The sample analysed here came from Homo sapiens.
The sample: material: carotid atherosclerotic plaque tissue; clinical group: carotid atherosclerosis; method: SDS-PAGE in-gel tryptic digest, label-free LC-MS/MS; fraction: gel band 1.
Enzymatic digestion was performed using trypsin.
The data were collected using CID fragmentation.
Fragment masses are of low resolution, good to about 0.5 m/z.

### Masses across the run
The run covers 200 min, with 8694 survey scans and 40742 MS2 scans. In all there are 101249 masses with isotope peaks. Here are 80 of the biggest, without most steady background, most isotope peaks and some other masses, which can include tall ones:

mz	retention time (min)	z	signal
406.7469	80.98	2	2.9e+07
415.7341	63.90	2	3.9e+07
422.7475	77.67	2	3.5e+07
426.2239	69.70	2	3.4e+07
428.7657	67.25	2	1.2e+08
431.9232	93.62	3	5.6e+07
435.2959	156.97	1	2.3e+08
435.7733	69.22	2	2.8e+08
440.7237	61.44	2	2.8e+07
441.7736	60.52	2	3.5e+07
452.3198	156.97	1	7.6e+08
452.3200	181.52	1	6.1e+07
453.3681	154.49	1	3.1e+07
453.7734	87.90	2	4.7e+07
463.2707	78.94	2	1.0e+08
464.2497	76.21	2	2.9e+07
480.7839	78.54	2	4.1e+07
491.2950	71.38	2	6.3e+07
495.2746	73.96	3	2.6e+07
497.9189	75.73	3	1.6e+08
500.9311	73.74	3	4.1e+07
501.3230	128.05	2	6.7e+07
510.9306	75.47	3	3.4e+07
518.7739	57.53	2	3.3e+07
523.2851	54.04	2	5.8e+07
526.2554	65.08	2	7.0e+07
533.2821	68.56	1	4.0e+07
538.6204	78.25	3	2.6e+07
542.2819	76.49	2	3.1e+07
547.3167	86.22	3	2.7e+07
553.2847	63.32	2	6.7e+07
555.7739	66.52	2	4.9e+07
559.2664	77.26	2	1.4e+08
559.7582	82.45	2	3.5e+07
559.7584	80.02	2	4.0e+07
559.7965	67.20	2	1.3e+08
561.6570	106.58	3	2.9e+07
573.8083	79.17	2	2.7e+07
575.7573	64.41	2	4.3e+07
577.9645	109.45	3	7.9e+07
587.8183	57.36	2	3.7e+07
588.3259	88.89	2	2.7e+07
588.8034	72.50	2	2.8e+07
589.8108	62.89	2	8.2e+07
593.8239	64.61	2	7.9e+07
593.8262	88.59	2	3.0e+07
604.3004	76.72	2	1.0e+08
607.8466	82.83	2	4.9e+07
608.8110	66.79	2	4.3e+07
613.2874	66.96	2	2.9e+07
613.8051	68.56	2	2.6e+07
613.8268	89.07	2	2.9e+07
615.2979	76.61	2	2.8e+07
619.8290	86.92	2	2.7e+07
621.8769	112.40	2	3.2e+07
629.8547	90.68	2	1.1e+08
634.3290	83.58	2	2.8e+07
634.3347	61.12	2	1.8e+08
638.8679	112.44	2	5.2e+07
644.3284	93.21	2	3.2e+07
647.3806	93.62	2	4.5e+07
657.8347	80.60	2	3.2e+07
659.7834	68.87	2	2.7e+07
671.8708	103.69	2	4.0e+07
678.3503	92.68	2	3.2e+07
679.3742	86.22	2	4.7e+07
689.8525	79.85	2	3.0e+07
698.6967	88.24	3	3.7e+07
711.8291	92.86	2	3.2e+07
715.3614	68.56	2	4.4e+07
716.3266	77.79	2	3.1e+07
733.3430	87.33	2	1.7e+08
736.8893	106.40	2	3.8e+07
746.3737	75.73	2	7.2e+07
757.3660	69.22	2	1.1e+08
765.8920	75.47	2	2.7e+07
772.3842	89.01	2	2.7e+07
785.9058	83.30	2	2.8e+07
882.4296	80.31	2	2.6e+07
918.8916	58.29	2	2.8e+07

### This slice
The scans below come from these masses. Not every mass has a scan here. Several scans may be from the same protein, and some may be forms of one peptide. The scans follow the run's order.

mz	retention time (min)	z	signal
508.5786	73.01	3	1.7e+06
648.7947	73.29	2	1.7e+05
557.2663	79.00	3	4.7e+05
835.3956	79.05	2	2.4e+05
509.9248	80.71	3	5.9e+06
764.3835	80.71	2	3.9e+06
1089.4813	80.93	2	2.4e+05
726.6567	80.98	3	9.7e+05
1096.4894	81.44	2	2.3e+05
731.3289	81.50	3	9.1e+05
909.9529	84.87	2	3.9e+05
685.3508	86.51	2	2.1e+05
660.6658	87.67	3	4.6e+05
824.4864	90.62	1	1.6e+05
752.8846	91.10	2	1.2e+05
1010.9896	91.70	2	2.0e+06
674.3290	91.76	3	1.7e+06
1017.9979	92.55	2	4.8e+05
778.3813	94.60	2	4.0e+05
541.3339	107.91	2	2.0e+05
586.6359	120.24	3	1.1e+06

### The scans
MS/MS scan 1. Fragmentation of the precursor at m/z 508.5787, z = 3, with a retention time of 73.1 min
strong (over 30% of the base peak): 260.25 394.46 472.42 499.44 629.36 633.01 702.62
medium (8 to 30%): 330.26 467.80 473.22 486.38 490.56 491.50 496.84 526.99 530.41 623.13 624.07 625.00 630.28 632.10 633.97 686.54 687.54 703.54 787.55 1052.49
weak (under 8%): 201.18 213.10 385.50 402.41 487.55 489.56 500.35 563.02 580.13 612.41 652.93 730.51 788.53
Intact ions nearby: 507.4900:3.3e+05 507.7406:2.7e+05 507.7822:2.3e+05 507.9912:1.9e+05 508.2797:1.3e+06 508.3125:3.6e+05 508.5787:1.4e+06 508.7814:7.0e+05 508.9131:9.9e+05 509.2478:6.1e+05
Peptide call: unidentified

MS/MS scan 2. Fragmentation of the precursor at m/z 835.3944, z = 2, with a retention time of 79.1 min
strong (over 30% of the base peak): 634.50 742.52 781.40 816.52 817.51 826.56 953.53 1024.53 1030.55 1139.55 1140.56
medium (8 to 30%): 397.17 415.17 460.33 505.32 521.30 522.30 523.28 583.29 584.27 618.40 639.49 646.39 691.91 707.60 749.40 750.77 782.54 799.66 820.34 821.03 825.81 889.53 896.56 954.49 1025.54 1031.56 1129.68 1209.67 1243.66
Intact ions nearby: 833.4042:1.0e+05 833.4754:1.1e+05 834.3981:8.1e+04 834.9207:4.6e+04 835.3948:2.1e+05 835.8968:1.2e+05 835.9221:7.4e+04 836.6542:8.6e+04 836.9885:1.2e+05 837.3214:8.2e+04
Peptide call: SVTDKDAGDYLC[+57.0215]VAR, 99%
From: Matrix-remodeling-associated protein 5 (MXRA5, Q9NR99)
Peak labels: 505.32 -> y4 | 583.29 -> b11++ | 618.40 -> y5 | 634.50 -> y11++ | 646.39 -> b6 | 691.91 -> y12++ | 742.52 -> y13++ | 781.40 -> y6 | 782.54 -> y6 13C | 826.56 -> precursor-H2O++ | 889.53 -> b9 | 896.56 -> y7 | 953.53 -> y8 | 954.49 -> y8 13C | 1024.53 -> y9 | 1025.54 -> y9 13C | 1139.55 -> y10 | 1140.56 -> y10 13C

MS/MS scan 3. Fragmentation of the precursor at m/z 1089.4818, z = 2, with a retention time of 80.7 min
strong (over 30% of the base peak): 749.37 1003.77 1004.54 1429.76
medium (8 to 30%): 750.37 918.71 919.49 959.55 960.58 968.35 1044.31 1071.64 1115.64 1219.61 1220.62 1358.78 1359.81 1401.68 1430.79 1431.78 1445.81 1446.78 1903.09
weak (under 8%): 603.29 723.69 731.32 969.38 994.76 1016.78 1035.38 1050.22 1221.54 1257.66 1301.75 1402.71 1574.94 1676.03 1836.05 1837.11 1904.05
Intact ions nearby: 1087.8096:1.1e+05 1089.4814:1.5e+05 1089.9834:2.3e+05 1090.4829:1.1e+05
Peptide call: GDAVC[+57.0215]TESGWRPLPSC[+57.0215]EEK, 99%
From: Complement factor H (CFH, P08603)
Peak labels: 723.69 -> y12++ | 731.32 -> y6-H2O | 749.37 -> y6 | 750.37 -> y6 13C | 918.71 -> y15++ | 959.55 -> y8 | 960.58 -> y8 13C | 968.35 -> y16++ | 994.76 -> y17-H2O++ | 1003.77 -> y17++ | 1115.64 -> y9 | 1219.61 -> b11 | 1220.62 -> b11 13C | 1301.75 -> y10 | 1358.78 -> y11 | 1401.68 -> a13 | 1429.76 -> b13 | 1430.79 -> b13 13C | 1445.81 -> y12 | 1446.78 -> y12 13C | 1574.94 -> y13 | 1676.03 -> y14 | 1836.05 -> y15 | 1837.11 -> y15 13C | 1903.09 -> b17 | 1904.05 -> b17 13C

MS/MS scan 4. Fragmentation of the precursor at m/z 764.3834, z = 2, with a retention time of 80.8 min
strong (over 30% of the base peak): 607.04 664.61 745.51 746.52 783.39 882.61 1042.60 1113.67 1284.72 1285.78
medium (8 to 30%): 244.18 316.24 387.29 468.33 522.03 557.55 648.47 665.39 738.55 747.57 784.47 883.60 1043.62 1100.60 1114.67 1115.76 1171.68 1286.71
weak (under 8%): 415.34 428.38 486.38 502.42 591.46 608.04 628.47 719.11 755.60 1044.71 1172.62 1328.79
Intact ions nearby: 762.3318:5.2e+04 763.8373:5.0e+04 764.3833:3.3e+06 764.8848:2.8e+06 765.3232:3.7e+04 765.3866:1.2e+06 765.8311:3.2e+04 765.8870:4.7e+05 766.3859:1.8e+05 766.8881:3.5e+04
Peptide call: SIDVAC[+57.0215]HPGYALPK, 99%
From: Complement factor H (CFH, P08603)
Peak labels: 244.18 -> y2 | 316.24 -> b3 | 387.29 -> a4 | 415.34 -> b4 | 428.38 -> y4 | 468.33 -> b5-H2O | 486.38 -> b5 | 522.03 -> y9++ | 557.55 -> y10++ | 591.46 -> y5 | 607.04 -> y11++ | 628.47 -> b6-H2O | 648.47 -> y6 | 664.61 -> y12++ | 745.51 -> y7 | 746.52 -> y7 13C | 755.60 -> precursor-H2O++ | 783.39 -> b7 | 784.47 -> b7 13C | 882.61 -> y8 | 883.60 -> y8 13C | 1042.60 -> y9 | 1043.62 -> y9 13C | 1100.60 -> b10 | 1113.67 -> y10 | 1114.67 -> y10 13C | 1171.68 -> b11 | 1172.62 -> b11 13C | 1284.72 -> b12 | 1285.78 -> b12 13C

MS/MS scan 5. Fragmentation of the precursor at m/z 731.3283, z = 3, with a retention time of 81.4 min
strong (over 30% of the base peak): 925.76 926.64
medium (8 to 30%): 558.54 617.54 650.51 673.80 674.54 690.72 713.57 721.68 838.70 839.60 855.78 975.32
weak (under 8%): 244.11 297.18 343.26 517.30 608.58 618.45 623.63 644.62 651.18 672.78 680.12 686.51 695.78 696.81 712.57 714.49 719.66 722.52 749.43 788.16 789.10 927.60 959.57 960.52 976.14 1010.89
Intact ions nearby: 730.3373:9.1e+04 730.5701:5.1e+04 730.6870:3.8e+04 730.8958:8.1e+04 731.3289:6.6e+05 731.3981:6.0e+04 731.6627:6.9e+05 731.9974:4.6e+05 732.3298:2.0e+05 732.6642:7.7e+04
Compared with scan 3, this peptide measures about 14.01 Da heavier. Shared peaks include that scan's y6. Shifted by that mass, divided by the ion's charge: scan 3's y15++ to 925.76, y16++ to 975.32.
Peptide call: GDAVC[+71.0371]TESGWRPLPSC[+57.0215]EEK, 90%
From: Complement factor H (CFH, P08603)
Peak labels: 244.11 -> b3 | 343.26 -> b4 | 517.30 -> b5 | 558.54 -> y9++ | 617.54 -> b11++ or y15+++ | 650.51 -> y16+++ | 680.12 -> y11++ | 713.57 -> b13-H2O++ | 749.43 -> y6 | 788.16 -> y13++ | 838.70 -> y14++ | 925.76 -> y15++ | 975.32 -> y16++

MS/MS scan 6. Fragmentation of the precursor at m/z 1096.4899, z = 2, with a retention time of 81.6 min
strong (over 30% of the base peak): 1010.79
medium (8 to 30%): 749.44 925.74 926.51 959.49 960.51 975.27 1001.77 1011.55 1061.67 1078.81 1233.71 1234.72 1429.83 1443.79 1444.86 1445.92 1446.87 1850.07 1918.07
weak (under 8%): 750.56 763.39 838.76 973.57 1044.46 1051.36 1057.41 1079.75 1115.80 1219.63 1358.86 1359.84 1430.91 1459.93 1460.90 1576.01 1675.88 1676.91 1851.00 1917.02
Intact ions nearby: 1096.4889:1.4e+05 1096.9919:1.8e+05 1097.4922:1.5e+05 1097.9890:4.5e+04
Relative to scan 3, the neutral mass is about 14.02 Da heavier. Shared peaks include that scan's y6, y8, y9, y11 and y12. Shifted by that mass, divided by the ion's charge: that scan's b11 to 1233.71, b13 to 1443.79, b17 to 1917.02, y15 to 1850.07, y15++ to 925.74.
Peptide call: GDAVC[+57.0215]TE[+14.0157]SGWRPLPSC[+57.0215]EEK, 80%
From: Complement factor H (CFH, P08603), if the peptide is right
Peak labels: 749.44 -> y6 | 750.56 -> y6 13C | 925.74 -> y15++ | 959.49 -> y8 | 960.51 -> y8 13C | 975.27 -> y16++ | 1001.77 -> y17-H2O++ | 1010.79 -> y17++ | 1115.80 -> y9 | 1233.71 -> b11 | 1234.72 -> b11 13C | 1358.86 -> y11 | 1359.84 -> y11 13C | 1443.79 -> b13 | 1444.86 -> b13 13C | 1445.92 -> y12 | 1446.87 -> y12 13C | 1850.07 -> y15 | 1851.00 -> y15 13C | 1917.02 -> b17 | 1918.07 -> b17 13C

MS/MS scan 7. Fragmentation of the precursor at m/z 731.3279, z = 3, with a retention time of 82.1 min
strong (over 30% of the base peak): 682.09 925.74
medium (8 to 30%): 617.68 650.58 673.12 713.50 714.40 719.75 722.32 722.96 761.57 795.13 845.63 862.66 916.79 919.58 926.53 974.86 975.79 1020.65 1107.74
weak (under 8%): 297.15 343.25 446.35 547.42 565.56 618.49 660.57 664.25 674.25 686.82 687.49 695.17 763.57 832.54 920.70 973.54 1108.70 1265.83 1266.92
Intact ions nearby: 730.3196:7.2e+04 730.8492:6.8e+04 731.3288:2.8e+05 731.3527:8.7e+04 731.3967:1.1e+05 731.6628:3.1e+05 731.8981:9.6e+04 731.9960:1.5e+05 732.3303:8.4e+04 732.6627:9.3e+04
Peptide call: GDAVC[+57.0215]TESGWRPLPSC[+57.0215]E[+14.0157]EK, 30% / GDAVC[+57.0215]TESGWRPLPSC[+57.0215]EE[+14.0157]K, 30% / GDAVC[+57.0215]TESGWR[+14.0157]PLPSC[+57.0215]EEK, 15% / GDAVC[+57.0215]TE[+14.0157]SGWRPLPSC[+57.0215]EEK, 5%
From: Complement factor H (CFH, P08603)
Peak labels (best match): 343.25 -> b4 | 565.56 -> y9++ | 617.68 -> y15+++ | 650.58 -> y16+++ or b12-NH3++ | 686.82 -> y11++ | 795.13 -> y13++ | 845.63 -> y14++ | 925.74 -> y15++ | 973.54 -> y8 | 974.86 -> y16++

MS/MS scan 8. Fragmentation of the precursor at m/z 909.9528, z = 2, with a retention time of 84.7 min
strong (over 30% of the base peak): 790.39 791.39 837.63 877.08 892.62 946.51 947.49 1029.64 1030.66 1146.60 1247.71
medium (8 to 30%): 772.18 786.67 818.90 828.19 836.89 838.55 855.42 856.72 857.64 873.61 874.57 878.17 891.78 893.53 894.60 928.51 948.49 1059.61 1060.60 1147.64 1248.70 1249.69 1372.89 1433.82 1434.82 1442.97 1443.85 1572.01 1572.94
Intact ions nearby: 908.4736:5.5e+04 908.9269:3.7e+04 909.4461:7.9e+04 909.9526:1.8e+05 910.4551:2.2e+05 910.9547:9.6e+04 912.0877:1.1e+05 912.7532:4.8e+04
Peptide call: GQSISVTSIRPC[+71.0371]AAETQ, 70%
From: Complement component C7 (C7, P10643), if the peptide is right
Peak labels: 786.67 -> b15++ | 790.39 -> y7 | 791.39 -> y7 13C | 873.61 -> b9 | 928.51 -> y8-H2O | 946.51 -> y8 | 947.49 -> y8 13C | 1029.64 -> b10 | 1030.66 -> b10 13C | 1059.61 -> y9 | 1146.60 -> y10 | 1147.64 -> y10 13C | 1247.71 -> y11 | 1248.70 -> y11 13C | 1433.82 -> y13 | 1434.82 -> y13 13C

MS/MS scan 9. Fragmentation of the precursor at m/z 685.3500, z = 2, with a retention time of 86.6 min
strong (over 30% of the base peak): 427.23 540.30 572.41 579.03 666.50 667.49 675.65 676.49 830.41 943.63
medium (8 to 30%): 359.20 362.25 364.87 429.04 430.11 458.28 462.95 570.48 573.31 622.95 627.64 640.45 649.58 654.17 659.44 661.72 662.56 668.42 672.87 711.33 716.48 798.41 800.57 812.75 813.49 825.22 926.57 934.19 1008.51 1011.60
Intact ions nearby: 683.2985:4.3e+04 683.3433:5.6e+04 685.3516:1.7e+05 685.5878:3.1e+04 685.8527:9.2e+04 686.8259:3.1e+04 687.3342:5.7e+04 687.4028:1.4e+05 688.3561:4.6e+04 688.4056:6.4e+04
Peptide call: [+27.9949]-SPDVINGSPISQK, 75% / S[+27.9949]PDVINGSPISQK, 10%
From: Complement factor H (CFH, P08603)
Peak labels (best match): 362.25 -> y3 | 427.23 -> b4 | 458.28 -> y4-NH3 | 540.30 -> b5 | 572.41 -> y5 | 573.31 -> y5 13C | 659.44 -> y6 | 676.49 -> precursor-H2O++ | 711.33 -> b7 | 716.48 -> y7 | 798.41 -> b8 | 813.49 -> y8-NH3 | 830.41 -> y8 | 926.57 -> y9-NH3 | 943.63 -> y9 | 1008.51 -> b10

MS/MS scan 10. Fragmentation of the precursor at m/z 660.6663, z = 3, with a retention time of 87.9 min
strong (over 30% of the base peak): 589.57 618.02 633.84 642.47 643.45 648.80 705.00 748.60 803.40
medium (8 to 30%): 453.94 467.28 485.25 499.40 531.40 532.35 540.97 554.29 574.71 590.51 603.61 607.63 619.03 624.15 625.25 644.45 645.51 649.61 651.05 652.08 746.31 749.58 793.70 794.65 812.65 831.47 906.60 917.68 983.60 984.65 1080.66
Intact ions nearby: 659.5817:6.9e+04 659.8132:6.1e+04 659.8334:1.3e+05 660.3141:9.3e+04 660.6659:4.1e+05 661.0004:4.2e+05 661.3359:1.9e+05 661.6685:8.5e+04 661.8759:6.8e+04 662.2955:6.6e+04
Peptide call: EQVQSC[+71.0371]GPPPELLNGNVK, 75%
From: Complement factor H (CFH, P08603), if the peptide is right
Peak labels: 467.28 -> b4-H2O | 485.25 -> b4 | 499.40 -> b9++ | 531.40 -> y5 | 532.35 -> y5 13C | 540.97 -> y10++ | 554.29 -> b5-H2O | 589.57 -> y11++ | 618.02 -> y12++ | 644.45 -> y6 | 645.51 -> y6 13C | 705.00 -> y13++ | 746.31 -> b6 | 748.60 -> y14++ | 803.40 -> b7 | 812.65 -> y15++ | 983.60 -> y9 | 984.65 -> y9 13C | 1080.66 -> y10

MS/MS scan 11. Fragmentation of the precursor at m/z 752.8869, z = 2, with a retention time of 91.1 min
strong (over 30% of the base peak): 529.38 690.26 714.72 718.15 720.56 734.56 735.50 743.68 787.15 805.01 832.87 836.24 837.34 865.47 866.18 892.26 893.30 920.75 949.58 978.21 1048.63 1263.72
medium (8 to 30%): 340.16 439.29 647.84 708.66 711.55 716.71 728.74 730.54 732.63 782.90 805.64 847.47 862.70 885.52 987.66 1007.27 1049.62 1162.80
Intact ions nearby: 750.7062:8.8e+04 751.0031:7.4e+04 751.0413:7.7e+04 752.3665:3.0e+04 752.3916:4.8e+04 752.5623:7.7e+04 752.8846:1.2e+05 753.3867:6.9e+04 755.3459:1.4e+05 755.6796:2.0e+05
Peptide call: LQSQVISELDAC[+71.0371]K, 35%
From: EMILIN-2 (EMILIN2, Q9BXX0), if the peptide is right
Peak labels: 439.29 -> b4-H2O | 743.68 -> precursor-H2O++ | 836.24 -> y7 | 885.52 -> b8 | 949.58 -> y8 | 1048.63 -> y9 | 1049.62 -> y9 13C | 1263.72 -> y11

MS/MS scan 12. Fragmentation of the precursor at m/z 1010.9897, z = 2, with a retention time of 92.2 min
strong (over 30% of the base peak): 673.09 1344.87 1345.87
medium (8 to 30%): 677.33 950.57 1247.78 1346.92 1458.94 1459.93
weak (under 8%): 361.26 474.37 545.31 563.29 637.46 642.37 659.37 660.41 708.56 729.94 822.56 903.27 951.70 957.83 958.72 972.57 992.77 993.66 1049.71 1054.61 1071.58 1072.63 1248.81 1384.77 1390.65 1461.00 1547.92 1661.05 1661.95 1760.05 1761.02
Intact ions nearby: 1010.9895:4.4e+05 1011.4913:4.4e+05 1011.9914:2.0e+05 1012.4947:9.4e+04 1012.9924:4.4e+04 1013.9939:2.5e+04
Peptide call: DTSC[+57.0215]VNPPTVQNAYIVSR, 99%
From: Complement factor H (CFH, P08603)
Peak labels: 361.26 -> y3 | 474.37 -> y4 | 545.31 -> b5-H2O | 563.29 -> b5 | 637.46 -> y5 | 659.37 -> b6-H2O | 660.41 -> b6-NH3 | 673.09 -> y12++ | 677.33 -> b6 | 708.56 -> y6 | 729.94 -> y13++ | 822.56 -> y7 | 903.27 -> y16++ | 950.57 -> y8 | 951.70 -> y8 13C | 972.57 -> b9 | 1049.71 -> y9 | 1054.61 -> b10-NH3 | 1071.58 -> b10 | 1072.63 -> b10 13C | 1247.78 -> y11 | 1248.81 -> y11 13C | 1344.87 -> y12 | 1345.87 -> y12 13C | 1384.77 -> b13 | 1458.94 -> y13 | 1459.93 -> y13 13C | 1547.92 -> b14 | 1661.05 -> b15 | 1661.95 -> b15 13C | 1760.05 -> b16 | 1761.02 -> b16 13C

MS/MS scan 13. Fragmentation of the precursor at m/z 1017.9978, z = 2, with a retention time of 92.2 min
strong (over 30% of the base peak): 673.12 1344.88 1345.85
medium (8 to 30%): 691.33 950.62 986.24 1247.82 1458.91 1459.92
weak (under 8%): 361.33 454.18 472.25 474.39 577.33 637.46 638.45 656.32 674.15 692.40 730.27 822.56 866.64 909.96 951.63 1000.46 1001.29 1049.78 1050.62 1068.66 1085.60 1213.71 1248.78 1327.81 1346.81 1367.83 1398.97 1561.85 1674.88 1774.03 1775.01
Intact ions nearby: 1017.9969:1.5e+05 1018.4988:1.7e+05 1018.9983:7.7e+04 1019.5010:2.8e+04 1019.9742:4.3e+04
Peptide call: no peptide assigned

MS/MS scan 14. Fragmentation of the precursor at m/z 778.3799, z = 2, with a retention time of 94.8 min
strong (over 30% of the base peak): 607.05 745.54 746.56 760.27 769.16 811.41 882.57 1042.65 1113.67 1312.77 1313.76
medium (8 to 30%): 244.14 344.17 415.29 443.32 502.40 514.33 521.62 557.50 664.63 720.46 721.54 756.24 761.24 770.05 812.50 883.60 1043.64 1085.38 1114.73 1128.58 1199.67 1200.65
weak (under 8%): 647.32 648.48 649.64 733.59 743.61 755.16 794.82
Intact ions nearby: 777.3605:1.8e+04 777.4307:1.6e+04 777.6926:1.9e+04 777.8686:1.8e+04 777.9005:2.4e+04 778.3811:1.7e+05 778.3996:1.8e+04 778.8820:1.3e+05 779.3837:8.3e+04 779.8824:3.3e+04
Compared with scan 4, the neutral mass is about 27.99 Da heavier. Shared peaks include scan 4's y6, y7, y8, y9, y10, y10++, y11++ and y12++. Moved by the same mass: scan 4's b3 to 344.17, b4 to 443.32, b5 to 514.33, b7 to 811.41, b10 to 1128.58.
Peptide call: [+27.9949]-SIDVAC[+57.0215]HPGYALPK, 70% / S[+27.9949]IDVAC[+57.0215]HPGYALPK, 15%
From: Complement factor H (CFH, P08603)
Peak labels (best match): 244.14 -> y2 | 344.17 -> b3 | 415.29 -> a4 | 443.32 -> b4 | 514.33 -> b5 | 557.50 -> y10++ | 607.05 -> y11++ | 648.48 -> y6 | 664.63 -> y12++ | 745.54 -> y7 | 746.56 -> y7 13C | 769.16 -> precursor-H2O++ | 811.41 -> b7 | 812.50 -> b7 13C | 882.57 -> y8 | 883.60 -> y8 13C | 1042.65 -> y9 | 1043.64 -> y9 13C | 1113.67 -> y10 | 1114.73 -> y10 13C | 1128.58 -> b10 | 1199.67 -> b11 | 1200.65 -> b11 13C | 1312.77 -> b12 | 1313.76 -> b12 13C

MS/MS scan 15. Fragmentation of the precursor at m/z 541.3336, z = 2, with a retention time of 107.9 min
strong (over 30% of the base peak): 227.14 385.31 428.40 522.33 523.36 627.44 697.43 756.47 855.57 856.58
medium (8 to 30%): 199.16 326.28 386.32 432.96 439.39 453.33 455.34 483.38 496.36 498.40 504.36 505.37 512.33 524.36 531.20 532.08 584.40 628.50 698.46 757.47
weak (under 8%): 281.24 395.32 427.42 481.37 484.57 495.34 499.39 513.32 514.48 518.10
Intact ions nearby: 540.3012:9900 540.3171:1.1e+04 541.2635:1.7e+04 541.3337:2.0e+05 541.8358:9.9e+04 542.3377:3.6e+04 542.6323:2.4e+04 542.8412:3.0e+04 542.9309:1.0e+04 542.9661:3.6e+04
Peptide call: LLVEELPLR, 99%
From: Dystrophin (DMD, P11532)
Peak labels: 199.16 -> a2 | 227.14 -> b2 | 326.28 -> b3 | 385.31 -> y3 | 386.32 -> y3 13C | 427.42 -> a4 | 428.40 -> y7++ | 455.34 -> b4 | 481.37 -> y4-NH3 | 498.40 -> y4 | 499.39 -> y4 13C | 584.40 -> b5 | 627.44 -> y5 | 628.50 -> y5 13C | 697.43 -> b6 | 698.46 -> b6 13C | 756.47 -> y6 | 757.47 -> y6 13C | 855.57 -> y7 | 856.58 -> y7 13C

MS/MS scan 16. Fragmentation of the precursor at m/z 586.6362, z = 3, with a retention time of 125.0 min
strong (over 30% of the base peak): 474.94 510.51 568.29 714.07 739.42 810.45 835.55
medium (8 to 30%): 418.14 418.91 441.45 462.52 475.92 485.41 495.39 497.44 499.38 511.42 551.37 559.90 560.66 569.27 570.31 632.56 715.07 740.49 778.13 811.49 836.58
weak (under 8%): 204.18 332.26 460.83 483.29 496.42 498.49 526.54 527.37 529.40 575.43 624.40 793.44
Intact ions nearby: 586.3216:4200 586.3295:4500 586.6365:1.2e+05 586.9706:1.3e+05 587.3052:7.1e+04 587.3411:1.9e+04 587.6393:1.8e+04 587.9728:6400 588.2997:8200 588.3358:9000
Peptide call: none found

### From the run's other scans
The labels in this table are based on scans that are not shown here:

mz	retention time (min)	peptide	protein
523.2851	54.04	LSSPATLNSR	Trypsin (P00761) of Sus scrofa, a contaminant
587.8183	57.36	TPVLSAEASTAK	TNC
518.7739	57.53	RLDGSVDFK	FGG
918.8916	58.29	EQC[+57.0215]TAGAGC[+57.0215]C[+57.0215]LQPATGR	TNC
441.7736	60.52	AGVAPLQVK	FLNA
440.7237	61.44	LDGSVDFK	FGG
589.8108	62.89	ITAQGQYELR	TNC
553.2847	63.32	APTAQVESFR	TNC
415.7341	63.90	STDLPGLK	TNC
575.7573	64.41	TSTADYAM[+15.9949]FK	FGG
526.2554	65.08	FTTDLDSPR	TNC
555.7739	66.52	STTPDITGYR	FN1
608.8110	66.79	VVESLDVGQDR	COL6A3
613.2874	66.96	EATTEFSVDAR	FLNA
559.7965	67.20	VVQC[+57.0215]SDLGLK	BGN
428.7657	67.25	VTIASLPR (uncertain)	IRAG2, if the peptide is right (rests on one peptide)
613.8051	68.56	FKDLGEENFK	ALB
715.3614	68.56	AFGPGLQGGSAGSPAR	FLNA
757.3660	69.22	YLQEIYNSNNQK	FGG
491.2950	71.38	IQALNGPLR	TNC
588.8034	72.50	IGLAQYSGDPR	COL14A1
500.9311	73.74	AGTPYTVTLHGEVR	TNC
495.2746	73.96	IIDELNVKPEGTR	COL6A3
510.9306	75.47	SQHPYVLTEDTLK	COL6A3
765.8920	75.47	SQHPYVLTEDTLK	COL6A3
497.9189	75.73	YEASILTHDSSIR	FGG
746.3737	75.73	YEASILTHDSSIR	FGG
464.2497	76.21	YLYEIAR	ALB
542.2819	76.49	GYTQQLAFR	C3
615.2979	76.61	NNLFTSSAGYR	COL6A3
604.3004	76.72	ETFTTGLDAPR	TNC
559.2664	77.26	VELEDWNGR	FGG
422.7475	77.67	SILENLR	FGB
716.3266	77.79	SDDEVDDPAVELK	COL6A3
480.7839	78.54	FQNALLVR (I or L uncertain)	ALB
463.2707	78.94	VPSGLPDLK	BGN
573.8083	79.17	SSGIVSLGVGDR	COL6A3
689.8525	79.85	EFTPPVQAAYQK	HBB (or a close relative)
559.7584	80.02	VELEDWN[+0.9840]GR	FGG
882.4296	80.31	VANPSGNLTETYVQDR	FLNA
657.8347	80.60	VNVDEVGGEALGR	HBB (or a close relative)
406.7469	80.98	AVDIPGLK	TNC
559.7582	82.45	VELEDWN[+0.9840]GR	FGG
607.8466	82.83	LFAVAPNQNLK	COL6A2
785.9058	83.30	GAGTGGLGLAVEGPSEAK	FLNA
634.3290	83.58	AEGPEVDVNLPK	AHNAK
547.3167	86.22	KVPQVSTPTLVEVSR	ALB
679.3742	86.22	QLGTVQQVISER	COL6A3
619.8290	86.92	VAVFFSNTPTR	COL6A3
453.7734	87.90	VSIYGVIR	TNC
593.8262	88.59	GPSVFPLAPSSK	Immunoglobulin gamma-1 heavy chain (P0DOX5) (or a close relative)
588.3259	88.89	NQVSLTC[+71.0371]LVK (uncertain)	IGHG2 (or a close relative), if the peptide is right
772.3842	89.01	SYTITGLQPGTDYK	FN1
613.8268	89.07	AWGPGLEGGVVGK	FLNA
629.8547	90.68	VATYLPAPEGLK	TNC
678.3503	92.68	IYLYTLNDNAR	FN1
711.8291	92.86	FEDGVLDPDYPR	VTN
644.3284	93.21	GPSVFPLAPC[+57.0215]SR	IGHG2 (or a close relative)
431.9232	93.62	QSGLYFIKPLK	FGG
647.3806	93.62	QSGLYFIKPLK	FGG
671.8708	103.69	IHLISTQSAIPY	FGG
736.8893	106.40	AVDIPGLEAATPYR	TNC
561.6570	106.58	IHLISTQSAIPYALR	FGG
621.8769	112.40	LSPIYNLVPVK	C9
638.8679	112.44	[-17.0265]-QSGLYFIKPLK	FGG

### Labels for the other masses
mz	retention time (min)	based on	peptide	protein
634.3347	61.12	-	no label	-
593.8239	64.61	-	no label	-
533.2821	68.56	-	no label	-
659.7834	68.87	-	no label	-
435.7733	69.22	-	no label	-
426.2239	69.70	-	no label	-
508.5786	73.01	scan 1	no label	-
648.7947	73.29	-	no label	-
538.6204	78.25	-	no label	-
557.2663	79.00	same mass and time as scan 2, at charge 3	SVTDKDAGDYLC[+57.0215]VAR	MXRA5
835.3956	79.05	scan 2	SVTDKDAGDYLC[+57.0215]VAR	MXRA5
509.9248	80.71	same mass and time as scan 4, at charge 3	SIDVAC[+57.0215]HPGYALPK	CFH
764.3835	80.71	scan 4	SIDVAC[+57.0215]HPGYALPK	CFH
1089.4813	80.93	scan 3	GDAVC[+57.0215]TESGWRPLPSC[+57.0215]EEK	CFH
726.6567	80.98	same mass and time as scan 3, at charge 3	GDAVC[+57.0215]TESGWRPLPSC[+57.0215]EEK	CFH
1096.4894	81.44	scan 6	GDAVC[+57.0215]TE[+14.0157]SGWRPLPSC[+57.0215]EEK (uncertain)	CFH, if the peptide is right
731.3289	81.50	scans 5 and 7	GDAVC[+71.0371]TESGWRPLPSC[+57.0215]EEK	CFH
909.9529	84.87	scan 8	GQSISVTSIRPC[+71.0371]AAETQ (uncertain)	C7, if the peptide is right
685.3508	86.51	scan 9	[+27.9949]-SPDVINGSPISQK (site uncertain)	CFH
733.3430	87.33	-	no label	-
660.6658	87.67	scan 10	EQVQSC[+71.0371]GPPPELLNGNVK (uncertain)	CFH, if the peptide is right
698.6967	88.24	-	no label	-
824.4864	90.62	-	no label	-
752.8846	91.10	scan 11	LQSQVISELDAC[+71.0371]K (only a guess)	EMILIN2, if the peptide is right
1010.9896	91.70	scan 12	DTSC[+57.0215]VNPPTVQNAYIVSR	CFH
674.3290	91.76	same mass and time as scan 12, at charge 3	DTSC[+57.0215]VNPPTVQNAYIVSR	CFH
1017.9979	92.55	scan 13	no label	-
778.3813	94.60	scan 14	[+27.9949]-SIDVAC[+57.0215]HPGYALPK (site uncertain)	CFH
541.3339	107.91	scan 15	LLVEELPLR	DMD
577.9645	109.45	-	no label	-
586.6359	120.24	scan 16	no label	-
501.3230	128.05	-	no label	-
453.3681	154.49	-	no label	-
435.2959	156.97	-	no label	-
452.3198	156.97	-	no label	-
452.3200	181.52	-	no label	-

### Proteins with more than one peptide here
- Scans 3, 4, 5, 7, 9, 12 and 14: 4 peptides of Complement factor H (CFH, P08603). These scans cover residues 212-224, 247-265, 411-424 and 1045-1062 of its 1231 residues. Scans 6 and 10 may belong here too.